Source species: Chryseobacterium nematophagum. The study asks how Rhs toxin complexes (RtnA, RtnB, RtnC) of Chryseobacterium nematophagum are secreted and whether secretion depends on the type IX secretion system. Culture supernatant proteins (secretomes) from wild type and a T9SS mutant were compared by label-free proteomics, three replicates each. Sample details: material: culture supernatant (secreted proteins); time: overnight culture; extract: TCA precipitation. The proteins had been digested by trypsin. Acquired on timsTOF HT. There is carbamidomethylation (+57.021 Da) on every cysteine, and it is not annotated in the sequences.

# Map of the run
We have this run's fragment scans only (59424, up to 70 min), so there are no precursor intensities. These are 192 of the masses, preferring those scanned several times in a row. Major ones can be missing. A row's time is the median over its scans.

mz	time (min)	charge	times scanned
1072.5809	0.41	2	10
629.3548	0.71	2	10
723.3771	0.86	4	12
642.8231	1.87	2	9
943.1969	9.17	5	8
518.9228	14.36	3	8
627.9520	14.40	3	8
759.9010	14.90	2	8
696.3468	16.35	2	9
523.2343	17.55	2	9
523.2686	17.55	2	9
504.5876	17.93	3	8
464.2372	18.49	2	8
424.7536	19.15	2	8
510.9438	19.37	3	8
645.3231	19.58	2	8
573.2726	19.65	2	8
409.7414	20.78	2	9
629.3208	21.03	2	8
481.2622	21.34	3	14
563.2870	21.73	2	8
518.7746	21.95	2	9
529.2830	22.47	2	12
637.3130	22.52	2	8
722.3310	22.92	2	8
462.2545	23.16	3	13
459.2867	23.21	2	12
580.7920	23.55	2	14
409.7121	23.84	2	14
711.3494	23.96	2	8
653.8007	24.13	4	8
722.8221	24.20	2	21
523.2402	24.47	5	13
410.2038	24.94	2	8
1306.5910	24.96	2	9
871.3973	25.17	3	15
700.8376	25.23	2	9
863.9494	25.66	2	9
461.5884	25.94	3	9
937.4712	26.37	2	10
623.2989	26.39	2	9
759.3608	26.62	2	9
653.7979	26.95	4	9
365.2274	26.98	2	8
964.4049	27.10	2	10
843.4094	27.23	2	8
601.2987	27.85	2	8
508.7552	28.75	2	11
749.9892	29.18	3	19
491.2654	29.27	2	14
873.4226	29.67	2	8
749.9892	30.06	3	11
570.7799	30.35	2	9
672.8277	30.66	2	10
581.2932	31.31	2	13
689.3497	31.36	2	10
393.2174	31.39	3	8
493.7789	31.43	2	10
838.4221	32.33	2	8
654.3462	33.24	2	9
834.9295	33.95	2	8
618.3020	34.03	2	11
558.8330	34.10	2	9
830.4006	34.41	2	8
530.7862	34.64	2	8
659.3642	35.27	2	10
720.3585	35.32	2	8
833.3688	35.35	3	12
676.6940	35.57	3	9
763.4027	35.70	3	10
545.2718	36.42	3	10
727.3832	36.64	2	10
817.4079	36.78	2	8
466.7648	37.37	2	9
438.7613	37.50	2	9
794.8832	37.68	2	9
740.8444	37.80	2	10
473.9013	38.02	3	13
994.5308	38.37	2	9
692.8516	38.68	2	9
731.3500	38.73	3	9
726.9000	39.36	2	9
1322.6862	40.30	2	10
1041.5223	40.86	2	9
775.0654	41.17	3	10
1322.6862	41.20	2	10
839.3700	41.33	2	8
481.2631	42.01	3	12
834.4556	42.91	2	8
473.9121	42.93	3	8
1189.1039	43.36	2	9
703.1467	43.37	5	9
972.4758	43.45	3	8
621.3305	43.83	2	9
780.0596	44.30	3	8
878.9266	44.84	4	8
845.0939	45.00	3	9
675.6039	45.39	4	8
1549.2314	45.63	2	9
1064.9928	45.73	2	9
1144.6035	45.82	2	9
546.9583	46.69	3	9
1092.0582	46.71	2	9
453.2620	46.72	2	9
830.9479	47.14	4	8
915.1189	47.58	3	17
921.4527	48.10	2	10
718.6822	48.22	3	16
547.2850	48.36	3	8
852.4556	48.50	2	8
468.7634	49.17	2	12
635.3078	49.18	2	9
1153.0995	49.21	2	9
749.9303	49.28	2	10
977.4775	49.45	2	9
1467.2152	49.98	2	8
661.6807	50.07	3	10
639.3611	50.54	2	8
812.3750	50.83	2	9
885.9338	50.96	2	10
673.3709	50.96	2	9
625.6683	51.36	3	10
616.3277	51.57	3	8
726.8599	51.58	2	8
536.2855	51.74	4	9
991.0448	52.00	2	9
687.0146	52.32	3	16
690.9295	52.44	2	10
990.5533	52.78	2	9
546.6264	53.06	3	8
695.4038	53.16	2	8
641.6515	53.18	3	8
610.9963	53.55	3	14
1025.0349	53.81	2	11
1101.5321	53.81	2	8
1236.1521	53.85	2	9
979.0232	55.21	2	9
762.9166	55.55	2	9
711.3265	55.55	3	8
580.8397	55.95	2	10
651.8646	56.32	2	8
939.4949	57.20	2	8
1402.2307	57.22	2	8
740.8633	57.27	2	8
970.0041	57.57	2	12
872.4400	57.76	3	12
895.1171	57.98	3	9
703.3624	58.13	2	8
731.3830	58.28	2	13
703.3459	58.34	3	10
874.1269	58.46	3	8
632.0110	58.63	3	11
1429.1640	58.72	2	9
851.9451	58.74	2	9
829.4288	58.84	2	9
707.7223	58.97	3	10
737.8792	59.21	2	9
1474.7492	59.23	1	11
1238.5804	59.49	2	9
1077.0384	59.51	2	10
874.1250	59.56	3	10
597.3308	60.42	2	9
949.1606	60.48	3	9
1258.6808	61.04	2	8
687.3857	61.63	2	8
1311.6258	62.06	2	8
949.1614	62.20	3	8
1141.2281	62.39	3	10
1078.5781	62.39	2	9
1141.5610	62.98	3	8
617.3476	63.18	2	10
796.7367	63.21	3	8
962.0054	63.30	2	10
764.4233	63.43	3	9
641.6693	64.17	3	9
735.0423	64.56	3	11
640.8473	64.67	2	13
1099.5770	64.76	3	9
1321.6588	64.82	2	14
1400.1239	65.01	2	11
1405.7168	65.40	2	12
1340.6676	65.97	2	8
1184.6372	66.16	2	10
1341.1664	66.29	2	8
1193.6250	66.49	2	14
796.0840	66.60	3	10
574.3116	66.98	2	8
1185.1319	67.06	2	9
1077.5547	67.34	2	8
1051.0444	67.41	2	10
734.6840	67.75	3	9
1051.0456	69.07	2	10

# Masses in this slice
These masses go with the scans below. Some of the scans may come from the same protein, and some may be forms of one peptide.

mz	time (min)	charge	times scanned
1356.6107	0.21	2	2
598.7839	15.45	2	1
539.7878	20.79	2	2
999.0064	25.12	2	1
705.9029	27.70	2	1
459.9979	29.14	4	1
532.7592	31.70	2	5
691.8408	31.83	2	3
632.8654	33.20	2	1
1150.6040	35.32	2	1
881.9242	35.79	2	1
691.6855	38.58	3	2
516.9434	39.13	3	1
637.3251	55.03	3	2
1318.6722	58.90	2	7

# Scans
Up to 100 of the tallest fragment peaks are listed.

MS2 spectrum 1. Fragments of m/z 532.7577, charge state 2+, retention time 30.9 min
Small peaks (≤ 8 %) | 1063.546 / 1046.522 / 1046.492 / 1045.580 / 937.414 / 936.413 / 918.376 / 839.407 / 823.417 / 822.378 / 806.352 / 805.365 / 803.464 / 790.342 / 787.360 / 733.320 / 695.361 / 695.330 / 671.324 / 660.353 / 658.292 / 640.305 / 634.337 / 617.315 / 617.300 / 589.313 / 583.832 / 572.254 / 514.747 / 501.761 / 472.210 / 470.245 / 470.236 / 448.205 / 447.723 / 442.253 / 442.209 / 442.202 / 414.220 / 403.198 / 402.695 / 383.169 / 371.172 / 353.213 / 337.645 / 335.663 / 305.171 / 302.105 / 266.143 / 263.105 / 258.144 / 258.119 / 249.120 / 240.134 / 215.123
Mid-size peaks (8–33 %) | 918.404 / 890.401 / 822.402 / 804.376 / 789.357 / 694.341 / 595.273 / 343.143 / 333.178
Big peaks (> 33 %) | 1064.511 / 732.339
Marked peaks: -
Best candidate: no reliable match

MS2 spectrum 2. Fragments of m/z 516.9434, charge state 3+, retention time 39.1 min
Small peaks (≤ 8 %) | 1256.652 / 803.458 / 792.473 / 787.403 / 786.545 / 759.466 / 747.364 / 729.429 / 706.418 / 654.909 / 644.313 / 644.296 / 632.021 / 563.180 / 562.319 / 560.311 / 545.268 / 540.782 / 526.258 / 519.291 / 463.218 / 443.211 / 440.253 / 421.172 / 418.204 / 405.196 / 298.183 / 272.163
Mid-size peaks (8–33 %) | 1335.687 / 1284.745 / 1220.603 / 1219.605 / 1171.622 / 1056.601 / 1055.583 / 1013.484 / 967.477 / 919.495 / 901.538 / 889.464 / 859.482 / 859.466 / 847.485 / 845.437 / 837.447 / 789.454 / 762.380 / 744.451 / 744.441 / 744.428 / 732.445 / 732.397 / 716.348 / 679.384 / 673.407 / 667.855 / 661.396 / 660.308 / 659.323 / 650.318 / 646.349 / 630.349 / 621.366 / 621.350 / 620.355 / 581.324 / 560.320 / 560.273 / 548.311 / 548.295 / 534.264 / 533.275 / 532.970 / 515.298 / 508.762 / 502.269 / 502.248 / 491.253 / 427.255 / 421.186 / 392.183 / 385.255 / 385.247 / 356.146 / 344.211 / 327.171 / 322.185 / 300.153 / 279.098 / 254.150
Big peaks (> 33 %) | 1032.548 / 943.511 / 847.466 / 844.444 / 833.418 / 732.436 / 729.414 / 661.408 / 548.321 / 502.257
Marked peaks: 405.20 (y3); 502.25 (y4); 630.35 (y5); 729.41 (y6); 844.44 (y7); 943.51 (y8); 1056.60 (y9); 1171.62 (y10); 667.86 (y11^2); 919.50 (b8); 659.32 (y11-NH3^2); 1256.65 (b11-NH3)
Best candidate: TLYDLVDVKPEEK
Probability correct: 99%
Protein: Tetratricopeptide repeat protein (D1632_02080, A0A3M7LDF0)

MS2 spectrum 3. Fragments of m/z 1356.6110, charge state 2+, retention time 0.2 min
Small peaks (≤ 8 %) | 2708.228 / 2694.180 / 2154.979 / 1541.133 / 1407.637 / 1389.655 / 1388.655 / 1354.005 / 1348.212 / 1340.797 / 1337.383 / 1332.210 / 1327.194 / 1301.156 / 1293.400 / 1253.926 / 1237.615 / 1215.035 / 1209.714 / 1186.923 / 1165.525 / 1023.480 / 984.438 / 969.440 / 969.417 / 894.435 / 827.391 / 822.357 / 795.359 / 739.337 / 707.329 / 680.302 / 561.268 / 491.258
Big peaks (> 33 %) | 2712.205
Marked peaks: 491.26 (y4); 707.33 (y6); 822.36 (y7); 969.42 (y8); 561.27 (b5); 795.36 (b7); 894.44 (b8); 1165.53 (b11-NH3); 2712.21 (prec)
Best candidate: NGIEFYAVNSSFEGEVFDSETQSR
Probability correct: 90%
Protein: Hydrolase (D1631_10265, A0A3M7LAY2)

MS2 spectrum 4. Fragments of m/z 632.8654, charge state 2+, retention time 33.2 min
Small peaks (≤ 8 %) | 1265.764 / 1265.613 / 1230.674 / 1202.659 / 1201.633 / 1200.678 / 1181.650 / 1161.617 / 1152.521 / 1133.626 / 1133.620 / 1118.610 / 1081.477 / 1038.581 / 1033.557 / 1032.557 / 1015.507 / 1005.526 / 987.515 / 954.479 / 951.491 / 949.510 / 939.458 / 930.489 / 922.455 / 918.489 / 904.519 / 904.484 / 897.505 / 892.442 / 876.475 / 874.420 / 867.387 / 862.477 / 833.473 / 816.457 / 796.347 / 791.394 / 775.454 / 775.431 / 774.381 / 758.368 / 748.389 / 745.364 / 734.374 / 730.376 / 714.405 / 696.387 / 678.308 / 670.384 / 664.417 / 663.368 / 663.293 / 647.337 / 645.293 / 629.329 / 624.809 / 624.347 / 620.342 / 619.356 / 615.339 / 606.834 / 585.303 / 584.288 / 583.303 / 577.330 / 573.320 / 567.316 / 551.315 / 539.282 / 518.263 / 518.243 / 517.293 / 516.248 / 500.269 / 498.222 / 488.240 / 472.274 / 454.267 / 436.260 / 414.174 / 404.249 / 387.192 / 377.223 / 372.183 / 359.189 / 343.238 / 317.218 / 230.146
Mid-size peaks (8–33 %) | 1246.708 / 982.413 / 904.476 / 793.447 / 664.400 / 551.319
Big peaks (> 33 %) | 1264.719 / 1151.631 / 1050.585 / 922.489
Marked peaks: 317.22 (y3); 404.25 (y4); 551.32 (y5); 664.40 (y6); 793.45 (y7); 922.49 (y8); 1050.59 (y9); 1151.63 (y10); 343.24 (b3); 472.27 (b4); 714.41 (b6); 1005.53 (b9); 1118.61 (b10); 775.43 (y7-H2O); 904.48 (y8-H2O); 1033.56 (y9-NH3); 1133.62 (y10-H2O); 567.32 (y10-H2O^2); 454.27 (b4-H2O); 583.30 (b5-H2O); 584.29 (b5-NH3); 696.39 (b6-H2O); 930.49 (b8-H2O); 987.52 (b9-H2O); 624.35 (prec-NH3^2); 1264.72 (prec); 500.27 (int(KEEI))
Best candidate: LTKEEIFSGIK
Probability correct: 99%
Protein: Damage-inducible protein DinB (D1632_17015, A0A3M7L8Y2)

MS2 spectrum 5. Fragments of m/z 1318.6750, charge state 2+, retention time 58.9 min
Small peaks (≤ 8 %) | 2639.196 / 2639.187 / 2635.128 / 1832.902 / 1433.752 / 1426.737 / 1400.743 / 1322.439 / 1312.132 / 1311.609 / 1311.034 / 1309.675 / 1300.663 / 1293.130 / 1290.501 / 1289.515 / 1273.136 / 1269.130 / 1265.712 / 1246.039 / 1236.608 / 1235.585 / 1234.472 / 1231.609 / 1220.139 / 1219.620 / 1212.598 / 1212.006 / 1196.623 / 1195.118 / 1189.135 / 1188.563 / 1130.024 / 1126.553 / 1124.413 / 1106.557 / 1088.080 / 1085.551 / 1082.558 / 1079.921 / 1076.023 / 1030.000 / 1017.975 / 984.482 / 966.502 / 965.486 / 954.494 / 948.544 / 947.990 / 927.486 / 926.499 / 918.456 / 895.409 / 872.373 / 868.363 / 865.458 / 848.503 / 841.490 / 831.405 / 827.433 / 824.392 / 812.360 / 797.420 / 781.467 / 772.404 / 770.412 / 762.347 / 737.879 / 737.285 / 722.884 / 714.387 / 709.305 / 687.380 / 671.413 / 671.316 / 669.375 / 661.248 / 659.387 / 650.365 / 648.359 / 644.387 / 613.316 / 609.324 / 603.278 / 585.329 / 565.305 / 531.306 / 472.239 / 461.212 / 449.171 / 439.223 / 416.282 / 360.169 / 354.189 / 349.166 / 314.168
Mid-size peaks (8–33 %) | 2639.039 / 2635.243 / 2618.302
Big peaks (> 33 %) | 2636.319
Marked peaks: -
Best candidate: none found

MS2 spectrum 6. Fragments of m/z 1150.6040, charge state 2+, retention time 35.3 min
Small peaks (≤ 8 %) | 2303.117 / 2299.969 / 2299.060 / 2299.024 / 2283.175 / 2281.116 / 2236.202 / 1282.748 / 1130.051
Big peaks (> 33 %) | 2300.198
Marked peaks: 1282.75 (y12); 2300.20 (prec)
Best candidate: VKM(+15.99)VDWQDGEEKVIIVGPNK
Probability correct: 60%
Protein: DUF4377 domain-containing protein (D1632_14285, A0A3M7L7L4), if the peptide is right

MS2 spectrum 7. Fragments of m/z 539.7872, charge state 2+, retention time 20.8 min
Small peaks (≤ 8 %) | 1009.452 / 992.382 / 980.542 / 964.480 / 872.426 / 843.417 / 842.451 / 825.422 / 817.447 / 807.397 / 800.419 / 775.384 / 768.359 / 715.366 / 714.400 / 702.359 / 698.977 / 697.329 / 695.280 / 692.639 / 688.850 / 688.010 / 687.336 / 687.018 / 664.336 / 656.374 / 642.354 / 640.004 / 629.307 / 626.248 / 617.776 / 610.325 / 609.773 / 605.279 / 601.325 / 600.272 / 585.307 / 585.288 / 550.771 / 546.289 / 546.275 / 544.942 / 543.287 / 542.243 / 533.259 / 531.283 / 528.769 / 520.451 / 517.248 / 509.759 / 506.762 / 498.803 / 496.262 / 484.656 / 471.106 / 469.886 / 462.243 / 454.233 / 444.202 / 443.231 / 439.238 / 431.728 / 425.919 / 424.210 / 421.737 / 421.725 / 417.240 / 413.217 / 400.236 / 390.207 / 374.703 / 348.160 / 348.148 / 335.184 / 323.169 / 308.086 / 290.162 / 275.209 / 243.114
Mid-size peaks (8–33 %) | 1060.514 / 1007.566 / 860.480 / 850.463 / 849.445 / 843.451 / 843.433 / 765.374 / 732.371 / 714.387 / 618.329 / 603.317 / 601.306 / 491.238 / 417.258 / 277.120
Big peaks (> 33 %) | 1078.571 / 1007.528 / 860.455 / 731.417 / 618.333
Marked peaks: 417.26 (y3); 618.33 (y5); 731.42 (y6); 860.46 (y7); 1007.53 (y8); 348.16 (b3); 601.31 (y5-NH3); 714.39 (y6-NH3); 842.45 (y7-H2O); 843.43 (y7-NH3); 421.73 (y7-H2O^2); 443.23 (b4-H2O); 1078.57 (prec); 277.12 (int(FE))
Best candidate: AFELNSNRK
Probability correct: 99%
Protein: Tetratricopeptide repeat protein (D1632_02080, A0A3M7LDF0)

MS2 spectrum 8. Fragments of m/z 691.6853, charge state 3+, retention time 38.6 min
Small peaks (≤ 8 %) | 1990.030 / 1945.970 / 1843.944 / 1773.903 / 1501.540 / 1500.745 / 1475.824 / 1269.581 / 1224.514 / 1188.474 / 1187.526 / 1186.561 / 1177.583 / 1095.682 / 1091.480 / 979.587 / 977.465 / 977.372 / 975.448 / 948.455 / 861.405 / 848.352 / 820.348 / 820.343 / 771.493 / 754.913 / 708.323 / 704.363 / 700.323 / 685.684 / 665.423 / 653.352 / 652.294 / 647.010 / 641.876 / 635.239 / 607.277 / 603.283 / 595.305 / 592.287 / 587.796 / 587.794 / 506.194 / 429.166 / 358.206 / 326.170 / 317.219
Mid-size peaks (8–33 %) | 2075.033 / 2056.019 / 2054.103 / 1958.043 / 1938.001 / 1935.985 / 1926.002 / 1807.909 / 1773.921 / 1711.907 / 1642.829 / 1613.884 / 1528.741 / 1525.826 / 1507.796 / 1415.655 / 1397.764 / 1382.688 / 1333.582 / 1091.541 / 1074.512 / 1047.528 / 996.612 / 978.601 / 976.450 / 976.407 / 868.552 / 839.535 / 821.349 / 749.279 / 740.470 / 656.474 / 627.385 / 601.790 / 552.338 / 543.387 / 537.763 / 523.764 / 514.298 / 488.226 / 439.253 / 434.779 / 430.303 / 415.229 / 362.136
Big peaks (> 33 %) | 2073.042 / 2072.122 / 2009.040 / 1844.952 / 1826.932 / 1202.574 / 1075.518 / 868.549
Marked peaks: 358.21 (y3); 415.23 (y4); 514.30 (y5); 627.39 (y6); 740.47 (y7); 839.54 (y8); 641.88 (y12^2); 1397.76 (y13); 1525.83 (y14); 1711.91 (y15); 1826.93 (y16); 1926.00 (y17); 362.14 (b3); 977.37 (b8); 1333.58 (b11); 1507.80 (y14-H2O); 754.91 (y14-NH3^2); 1269.58 (b11-CH4SO); 685.68 (prec-H2O^3); 2073.04 (prec)
Best candidate: M(+15.99)VDWQDGEEKVIIVGPNK
Probability correct: 99%
Protein: DUF4377 domain-containing protein (D1632_14285, A0A3M7L7L4)
Apparently also in the isolation window: LIACHHENVQPDILILGK, 3+, precursor 690.71. Ions: 317.22 (y3); 430.30 (y4); 543.39 (y5); 595.31 (b5); 656.47 (y6); 861.41 (b7); 868.55 (y8); 975.45 (b8); 996.61 (y9); 1074.51 (b9); 1095.68 (y10); 1202.57 (b10); 1475.82 (y13); 1843.94 (y16)

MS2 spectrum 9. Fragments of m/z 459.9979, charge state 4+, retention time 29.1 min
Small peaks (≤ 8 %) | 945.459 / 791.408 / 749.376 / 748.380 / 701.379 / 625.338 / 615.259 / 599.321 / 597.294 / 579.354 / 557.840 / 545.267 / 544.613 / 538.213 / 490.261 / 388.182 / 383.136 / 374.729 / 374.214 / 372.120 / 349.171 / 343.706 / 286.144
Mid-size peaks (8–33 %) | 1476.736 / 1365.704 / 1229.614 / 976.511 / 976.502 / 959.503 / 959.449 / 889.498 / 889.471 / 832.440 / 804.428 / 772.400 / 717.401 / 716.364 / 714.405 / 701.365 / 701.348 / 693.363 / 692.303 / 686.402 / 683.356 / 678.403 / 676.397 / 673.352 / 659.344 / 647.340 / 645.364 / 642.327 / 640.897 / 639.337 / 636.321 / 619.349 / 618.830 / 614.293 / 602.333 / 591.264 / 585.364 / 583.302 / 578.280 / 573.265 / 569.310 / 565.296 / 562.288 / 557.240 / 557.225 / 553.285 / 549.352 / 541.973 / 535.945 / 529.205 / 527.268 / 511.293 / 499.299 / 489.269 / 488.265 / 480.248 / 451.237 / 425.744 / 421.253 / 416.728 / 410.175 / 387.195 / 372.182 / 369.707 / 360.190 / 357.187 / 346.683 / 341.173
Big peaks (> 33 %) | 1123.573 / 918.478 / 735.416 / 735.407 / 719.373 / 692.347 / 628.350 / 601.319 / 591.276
Against scan 4, the neutral mass is about 572.25 Da heavier. Shared peaks include that scan's b6. Shifted by that mass: that scan's y3 to 889.47 (y8 here), y4 to 976.50 (y9 here), y5 to 1123.57 (y10 here), y7 to 1365.70 (y12 here).
Marked peaks: 591.28 (y5); 719.37 (y6); 360.19 (y6^2); 832.44 (y7); 416.73 (y7^2); 889.47 (y8); 976.50 (y9); 1123.57 (y10); 562.29 (y10^2); 618.83 (y11^2); 1365.70 (y12); 683.36 (y12^2); 601.32 (b5); 714.41 (b6); 573.27 (y5-H2O); 701.37 (y6-H2O); 480.25 (y9-NH3^2); 553.29 (y10-H2O^2); 1476.74 (y13-H2O); 583.30 (b5-H2O); 772.40 (b14-H2O^2); 357.19 (int(KNN))
Best candidate: LTKEEIFSGIKNNSEK
Probability correct: 99%
Protein: Damage-inducible protein DinB (D1632_17015, A0A3M7L8Y2)

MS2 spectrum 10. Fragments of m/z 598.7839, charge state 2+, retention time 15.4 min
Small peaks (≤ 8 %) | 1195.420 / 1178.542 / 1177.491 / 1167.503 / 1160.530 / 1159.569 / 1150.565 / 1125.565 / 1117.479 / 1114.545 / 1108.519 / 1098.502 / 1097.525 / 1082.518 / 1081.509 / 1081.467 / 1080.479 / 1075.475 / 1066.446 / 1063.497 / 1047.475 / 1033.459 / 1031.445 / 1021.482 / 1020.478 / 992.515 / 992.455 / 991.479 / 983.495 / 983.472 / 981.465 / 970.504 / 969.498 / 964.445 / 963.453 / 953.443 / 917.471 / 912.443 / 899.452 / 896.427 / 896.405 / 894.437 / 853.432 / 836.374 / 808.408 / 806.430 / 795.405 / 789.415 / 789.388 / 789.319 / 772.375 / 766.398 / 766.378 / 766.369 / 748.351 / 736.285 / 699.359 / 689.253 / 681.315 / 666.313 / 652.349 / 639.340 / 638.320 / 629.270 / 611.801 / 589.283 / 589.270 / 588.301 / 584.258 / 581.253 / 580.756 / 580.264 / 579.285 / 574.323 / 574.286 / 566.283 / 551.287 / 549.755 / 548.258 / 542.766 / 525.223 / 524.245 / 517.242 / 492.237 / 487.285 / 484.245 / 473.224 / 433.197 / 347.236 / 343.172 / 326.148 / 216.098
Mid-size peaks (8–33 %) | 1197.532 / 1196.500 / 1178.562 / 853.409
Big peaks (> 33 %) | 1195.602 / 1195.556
Marked peaks: 551.29 (y5); 638.32 (y6); 766.38 (y7); 853.41 (y8); 981.47 (y9); 1082.52 (y10); 216.10 (b2); 487.29 (y5-CH4SO); 574.32 (y6-CH4SO); 789.42 (y8-CH4SO); 917.47 (y9-CH4SO); 963.45 (y9-H2O); 964.45 (y9-NH3); 326.15 (b3-H2O)
Best candidate: NTQSQSGM(+15.99)ISK
Probability correct: 90%
Protein: DUF4377 domain-containing protein (D1632_14285, A0A3M7L7L4)

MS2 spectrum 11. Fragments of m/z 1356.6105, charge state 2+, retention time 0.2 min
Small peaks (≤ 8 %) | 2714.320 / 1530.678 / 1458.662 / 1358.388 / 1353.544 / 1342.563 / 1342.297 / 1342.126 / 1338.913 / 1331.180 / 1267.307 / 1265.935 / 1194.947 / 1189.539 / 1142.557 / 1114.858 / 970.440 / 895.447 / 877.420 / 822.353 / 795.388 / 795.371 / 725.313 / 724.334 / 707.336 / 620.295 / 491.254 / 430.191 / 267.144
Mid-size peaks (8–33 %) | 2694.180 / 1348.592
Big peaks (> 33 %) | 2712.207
Same precursor as scan 3 and at about the same time. Shared peaks include that scan's b7, y4 and y6.
Marked peaks: 491.25 (y4); 707.34 (y6); 1530.68 (y13); 724.33 (b6); 795.37 (b7); 1458.66 (b13); 267.14 (b3-H2O); 877.42 (b8-NH3); 2712.21 (prec)
Best candidate: NGIEFYAVNSSFEGEVFDSETQSR
Probability correct: 90%
Protein: Hydrolase (D1631_10265, A0A3M7LAY2)

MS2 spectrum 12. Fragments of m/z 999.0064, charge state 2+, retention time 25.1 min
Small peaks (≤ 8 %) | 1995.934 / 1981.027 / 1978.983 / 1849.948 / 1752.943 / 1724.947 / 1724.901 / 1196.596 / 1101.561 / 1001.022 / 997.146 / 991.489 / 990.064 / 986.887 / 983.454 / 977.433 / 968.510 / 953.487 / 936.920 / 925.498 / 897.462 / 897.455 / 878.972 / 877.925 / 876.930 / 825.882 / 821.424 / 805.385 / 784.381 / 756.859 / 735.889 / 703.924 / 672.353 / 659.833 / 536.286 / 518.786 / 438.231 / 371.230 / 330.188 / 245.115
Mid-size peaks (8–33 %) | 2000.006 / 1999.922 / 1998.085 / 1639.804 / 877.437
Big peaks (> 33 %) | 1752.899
Marked peaks: -
Best candidate: unassigned

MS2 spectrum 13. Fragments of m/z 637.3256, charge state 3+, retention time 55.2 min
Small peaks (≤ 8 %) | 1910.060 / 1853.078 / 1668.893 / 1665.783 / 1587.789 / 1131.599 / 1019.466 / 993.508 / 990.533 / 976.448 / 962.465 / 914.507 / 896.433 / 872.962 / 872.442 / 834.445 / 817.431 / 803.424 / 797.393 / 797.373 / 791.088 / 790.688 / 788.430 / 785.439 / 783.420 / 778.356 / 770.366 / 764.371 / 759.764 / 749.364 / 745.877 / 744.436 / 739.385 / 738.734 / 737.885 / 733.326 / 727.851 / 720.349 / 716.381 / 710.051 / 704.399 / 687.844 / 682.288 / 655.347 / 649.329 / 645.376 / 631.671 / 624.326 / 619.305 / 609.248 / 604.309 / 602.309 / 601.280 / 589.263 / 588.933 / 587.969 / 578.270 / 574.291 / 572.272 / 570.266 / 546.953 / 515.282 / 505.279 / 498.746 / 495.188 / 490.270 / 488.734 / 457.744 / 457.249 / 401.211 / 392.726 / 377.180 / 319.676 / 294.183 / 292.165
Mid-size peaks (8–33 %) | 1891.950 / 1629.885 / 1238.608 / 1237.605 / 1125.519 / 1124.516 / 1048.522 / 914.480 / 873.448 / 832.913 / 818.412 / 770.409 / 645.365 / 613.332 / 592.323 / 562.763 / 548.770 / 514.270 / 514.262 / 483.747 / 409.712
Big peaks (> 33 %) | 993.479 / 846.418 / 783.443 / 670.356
Marked peaks: -
Best candidate: unknown
Several fragments fit a peptide of similar m/z: YDNRPSLFMLGVGYKF, 3+, precursor 636.32. Ions: 294.18 (y2); 514.27 (y4); 613.33 (y5); 670.36 (y6); 733.33 (b6); 783.44 (y7); 914.48 (y8); 993.48 (b8); 1124.52 (b9); 1237.61 (b10)

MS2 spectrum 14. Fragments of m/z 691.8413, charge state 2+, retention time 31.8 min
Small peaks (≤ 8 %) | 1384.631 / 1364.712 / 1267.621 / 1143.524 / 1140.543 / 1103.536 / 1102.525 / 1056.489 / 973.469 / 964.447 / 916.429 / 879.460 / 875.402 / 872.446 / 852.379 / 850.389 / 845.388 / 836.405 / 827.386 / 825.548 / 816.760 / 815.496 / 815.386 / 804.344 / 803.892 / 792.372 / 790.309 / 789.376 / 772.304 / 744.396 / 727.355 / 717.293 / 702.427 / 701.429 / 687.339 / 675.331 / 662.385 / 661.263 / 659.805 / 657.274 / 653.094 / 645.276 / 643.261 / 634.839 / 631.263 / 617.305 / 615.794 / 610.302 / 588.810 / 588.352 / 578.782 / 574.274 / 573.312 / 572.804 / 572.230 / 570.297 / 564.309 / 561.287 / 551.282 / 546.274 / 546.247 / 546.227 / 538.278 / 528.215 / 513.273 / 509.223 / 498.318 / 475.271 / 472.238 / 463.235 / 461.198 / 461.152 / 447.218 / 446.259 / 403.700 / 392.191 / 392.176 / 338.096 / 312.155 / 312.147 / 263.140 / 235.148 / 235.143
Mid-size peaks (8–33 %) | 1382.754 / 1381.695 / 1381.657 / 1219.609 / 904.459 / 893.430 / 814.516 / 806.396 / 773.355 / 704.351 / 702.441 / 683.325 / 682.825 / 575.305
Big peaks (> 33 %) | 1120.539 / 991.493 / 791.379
Marked peaks: 446.26 (y4); 575.31 (y5); 704.35 (y6); 791.38 (y7); 904.46 (y8); 991.49 (y9); 1120.54 (y10); 1219.61 (y11); 610.30 (y11^2); 263.14 (b2); 392.18 (b3); 773.36 (y7-H2O); 973.47 (y9-H2O); 1102.53 (y10-H2O); 461.20 (b4-H2O); 235.14 (a2); 682.83 (prec-H2O^2); 683.33 (prec-NH3^2); 461.15 (int(SEED))
Best candidate: YVESLSEEDLAK
Probability correct: 99%
Protein: Damage-inducible protein DinB (D1632_17015, A0A3M7L8Y2)

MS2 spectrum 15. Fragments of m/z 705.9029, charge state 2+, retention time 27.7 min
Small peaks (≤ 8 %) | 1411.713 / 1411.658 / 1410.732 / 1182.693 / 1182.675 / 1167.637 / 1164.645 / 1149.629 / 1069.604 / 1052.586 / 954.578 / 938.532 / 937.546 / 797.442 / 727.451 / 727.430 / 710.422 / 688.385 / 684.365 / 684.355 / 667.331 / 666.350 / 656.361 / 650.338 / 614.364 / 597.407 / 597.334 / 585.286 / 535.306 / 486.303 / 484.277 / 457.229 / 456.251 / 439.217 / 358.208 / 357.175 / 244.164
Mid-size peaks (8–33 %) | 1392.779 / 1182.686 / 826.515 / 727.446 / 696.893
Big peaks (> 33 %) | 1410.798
Marked peaks: 244.16 (y2); 358.21 (y3); 486.30 (y4); 614.36 (y5); 727.45 (y6); 826.52 (y7); 954.58 (y8); 1069.60 (y9); 535.31 (y9^2); 1182.69 (y10); 457.23 (b4); 585.29 (b5); 684.36 (b6); 797.44 (b7); 1167.64 (b10); 597.33 (y5-NH3); 710.42 (y6-NH3); 937.55 (y8-NH3); 1052.59 (y9-NH3); 439.22 (b4-H2O); 666.35 (b6-H2O); 667.33 (b6-NH3); 1149.63 (b10-H2O); 656.36 (a6); 696.89 (prec-H2O^2); 1410.80 (prec); 357.18 (int(IDQ))
Best candidate: EVIDQVIQKNPK
Probability correct: 99%
Protein: Tetratricopeptide repeat protein (D1632_02080, A0A3M7LDF0)

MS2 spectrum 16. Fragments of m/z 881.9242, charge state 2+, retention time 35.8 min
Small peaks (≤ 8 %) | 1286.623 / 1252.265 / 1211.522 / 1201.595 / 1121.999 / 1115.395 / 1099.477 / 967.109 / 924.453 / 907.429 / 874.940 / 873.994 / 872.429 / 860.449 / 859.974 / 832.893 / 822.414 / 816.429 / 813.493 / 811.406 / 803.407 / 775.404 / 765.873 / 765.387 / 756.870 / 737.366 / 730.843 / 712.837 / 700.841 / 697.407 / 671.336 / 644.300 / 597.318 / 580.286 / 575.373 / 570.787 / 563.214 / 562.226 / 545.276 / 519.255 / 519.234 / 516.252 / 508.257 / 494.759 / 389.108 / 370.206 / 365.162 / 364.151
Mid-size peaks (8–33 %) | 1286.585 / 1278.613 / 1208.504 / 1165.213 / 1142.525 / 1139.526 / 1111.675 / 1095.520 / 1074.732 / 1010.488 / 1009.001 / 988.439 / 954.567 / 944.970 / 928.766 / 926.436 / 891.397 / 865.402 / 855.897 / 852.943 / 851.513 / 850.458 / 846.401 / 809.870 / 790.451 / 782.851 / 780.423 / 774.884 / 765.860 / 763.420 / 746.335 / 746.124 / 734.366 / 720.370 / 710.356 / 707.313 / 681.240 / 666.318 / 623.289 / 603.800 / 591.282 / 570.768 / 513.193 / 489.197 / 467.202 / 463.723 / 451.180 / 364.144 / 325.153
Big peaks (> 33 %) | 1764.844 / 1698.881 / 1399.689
Marked peaks: 519.26 (y4); 666.32 (y5); 1010.49 (y8); 1139.53 (y9); 1286.59 (y10); 1399.69 (y11); 846.40 (y13^2); 364.15 (b3)
Best candidate: AYELFESEKFQESR
Probability correct: 90%
Protein: Tetratricopeptide repeat protein (D1632_02080, A0A3M7LDF0)

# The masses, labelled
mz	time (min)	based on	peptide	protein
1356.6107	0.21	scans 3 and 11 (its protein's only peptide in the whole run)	NGIEFYAVNSSFEGEVFDSETQSR	Hydrolase (A0A3M7LAY2) (rests on one peptide)
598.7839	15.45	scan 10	NTQSQSGM(+15.99)ISK	DUF4377 domain-containing protein (A0A3M7L7L4)
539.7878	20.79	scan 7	AFELNSNRK	Tetratricopeptide repeat protein (A0A3M7LDF0)
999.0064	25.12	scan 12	no label	-
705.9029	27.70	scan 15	EVIDQVIQKNPK	Tetratricopeptide repeat protein (A0A3M7LDF0)
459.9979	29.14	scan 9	LTKEEIFSGIKNNSEK	Damage-inducible protein DinB (A0A3M7L8Y2)
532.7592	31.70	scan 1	no label	-
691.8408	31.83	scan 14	YVESLSEEDLAK	Damage-inducible protein DinB (A0A3M7L8Y2)
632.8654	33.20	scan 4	LTKEEIFSGIK	Damage-inducible protein DinB (A0A3M7L8Y2)
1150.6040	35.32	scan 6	VKM(+15.99)VDWQDGEEKVIIVGPNK (uncertain)	DUF4377 domain-containing protein (A0A3M7L7L4), if the peptide is right
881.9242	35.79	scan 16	AYELFESEKFQESR	Tetratricopeptide repeat protein (A0A3M7LDF0)
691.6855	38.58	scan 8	M(+15.99)VDWQDGEEKVIIVGPNK	DUF4377 domain-containing protein (A0A3M7L7L4)
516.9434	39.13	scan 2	TLYDLVDVKPEEK	Tetratricopeptide repeat protein (A0A3M7LDF0)
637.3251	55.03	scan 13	no label	-
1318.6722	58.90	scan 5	no label	-

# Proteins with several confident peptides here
- Scans 2, 7, 15 and 16: 4 peptides of Tetratricopeptide repeat protein (D1632_02080, A0A3M7LDF0). These scans cover residues 274-282, 632-644 and 707-732 of its 842 residues.
- Scans 4, 9 and 14: 3 peptides of Damage-inducible protein DinB (D1632_17015, A0A3M7L8Y2). These scans cover residues 77-92 and 96-107 of its 172 residues.
- Scans 8 and 10: 2 peptides of DUF4377 domain-containing protein (D1632_14285, A0A3M7L7L4). These scans cover residues 34-44 and 47-64 of its 136 residues. Scan 6 may belong here too.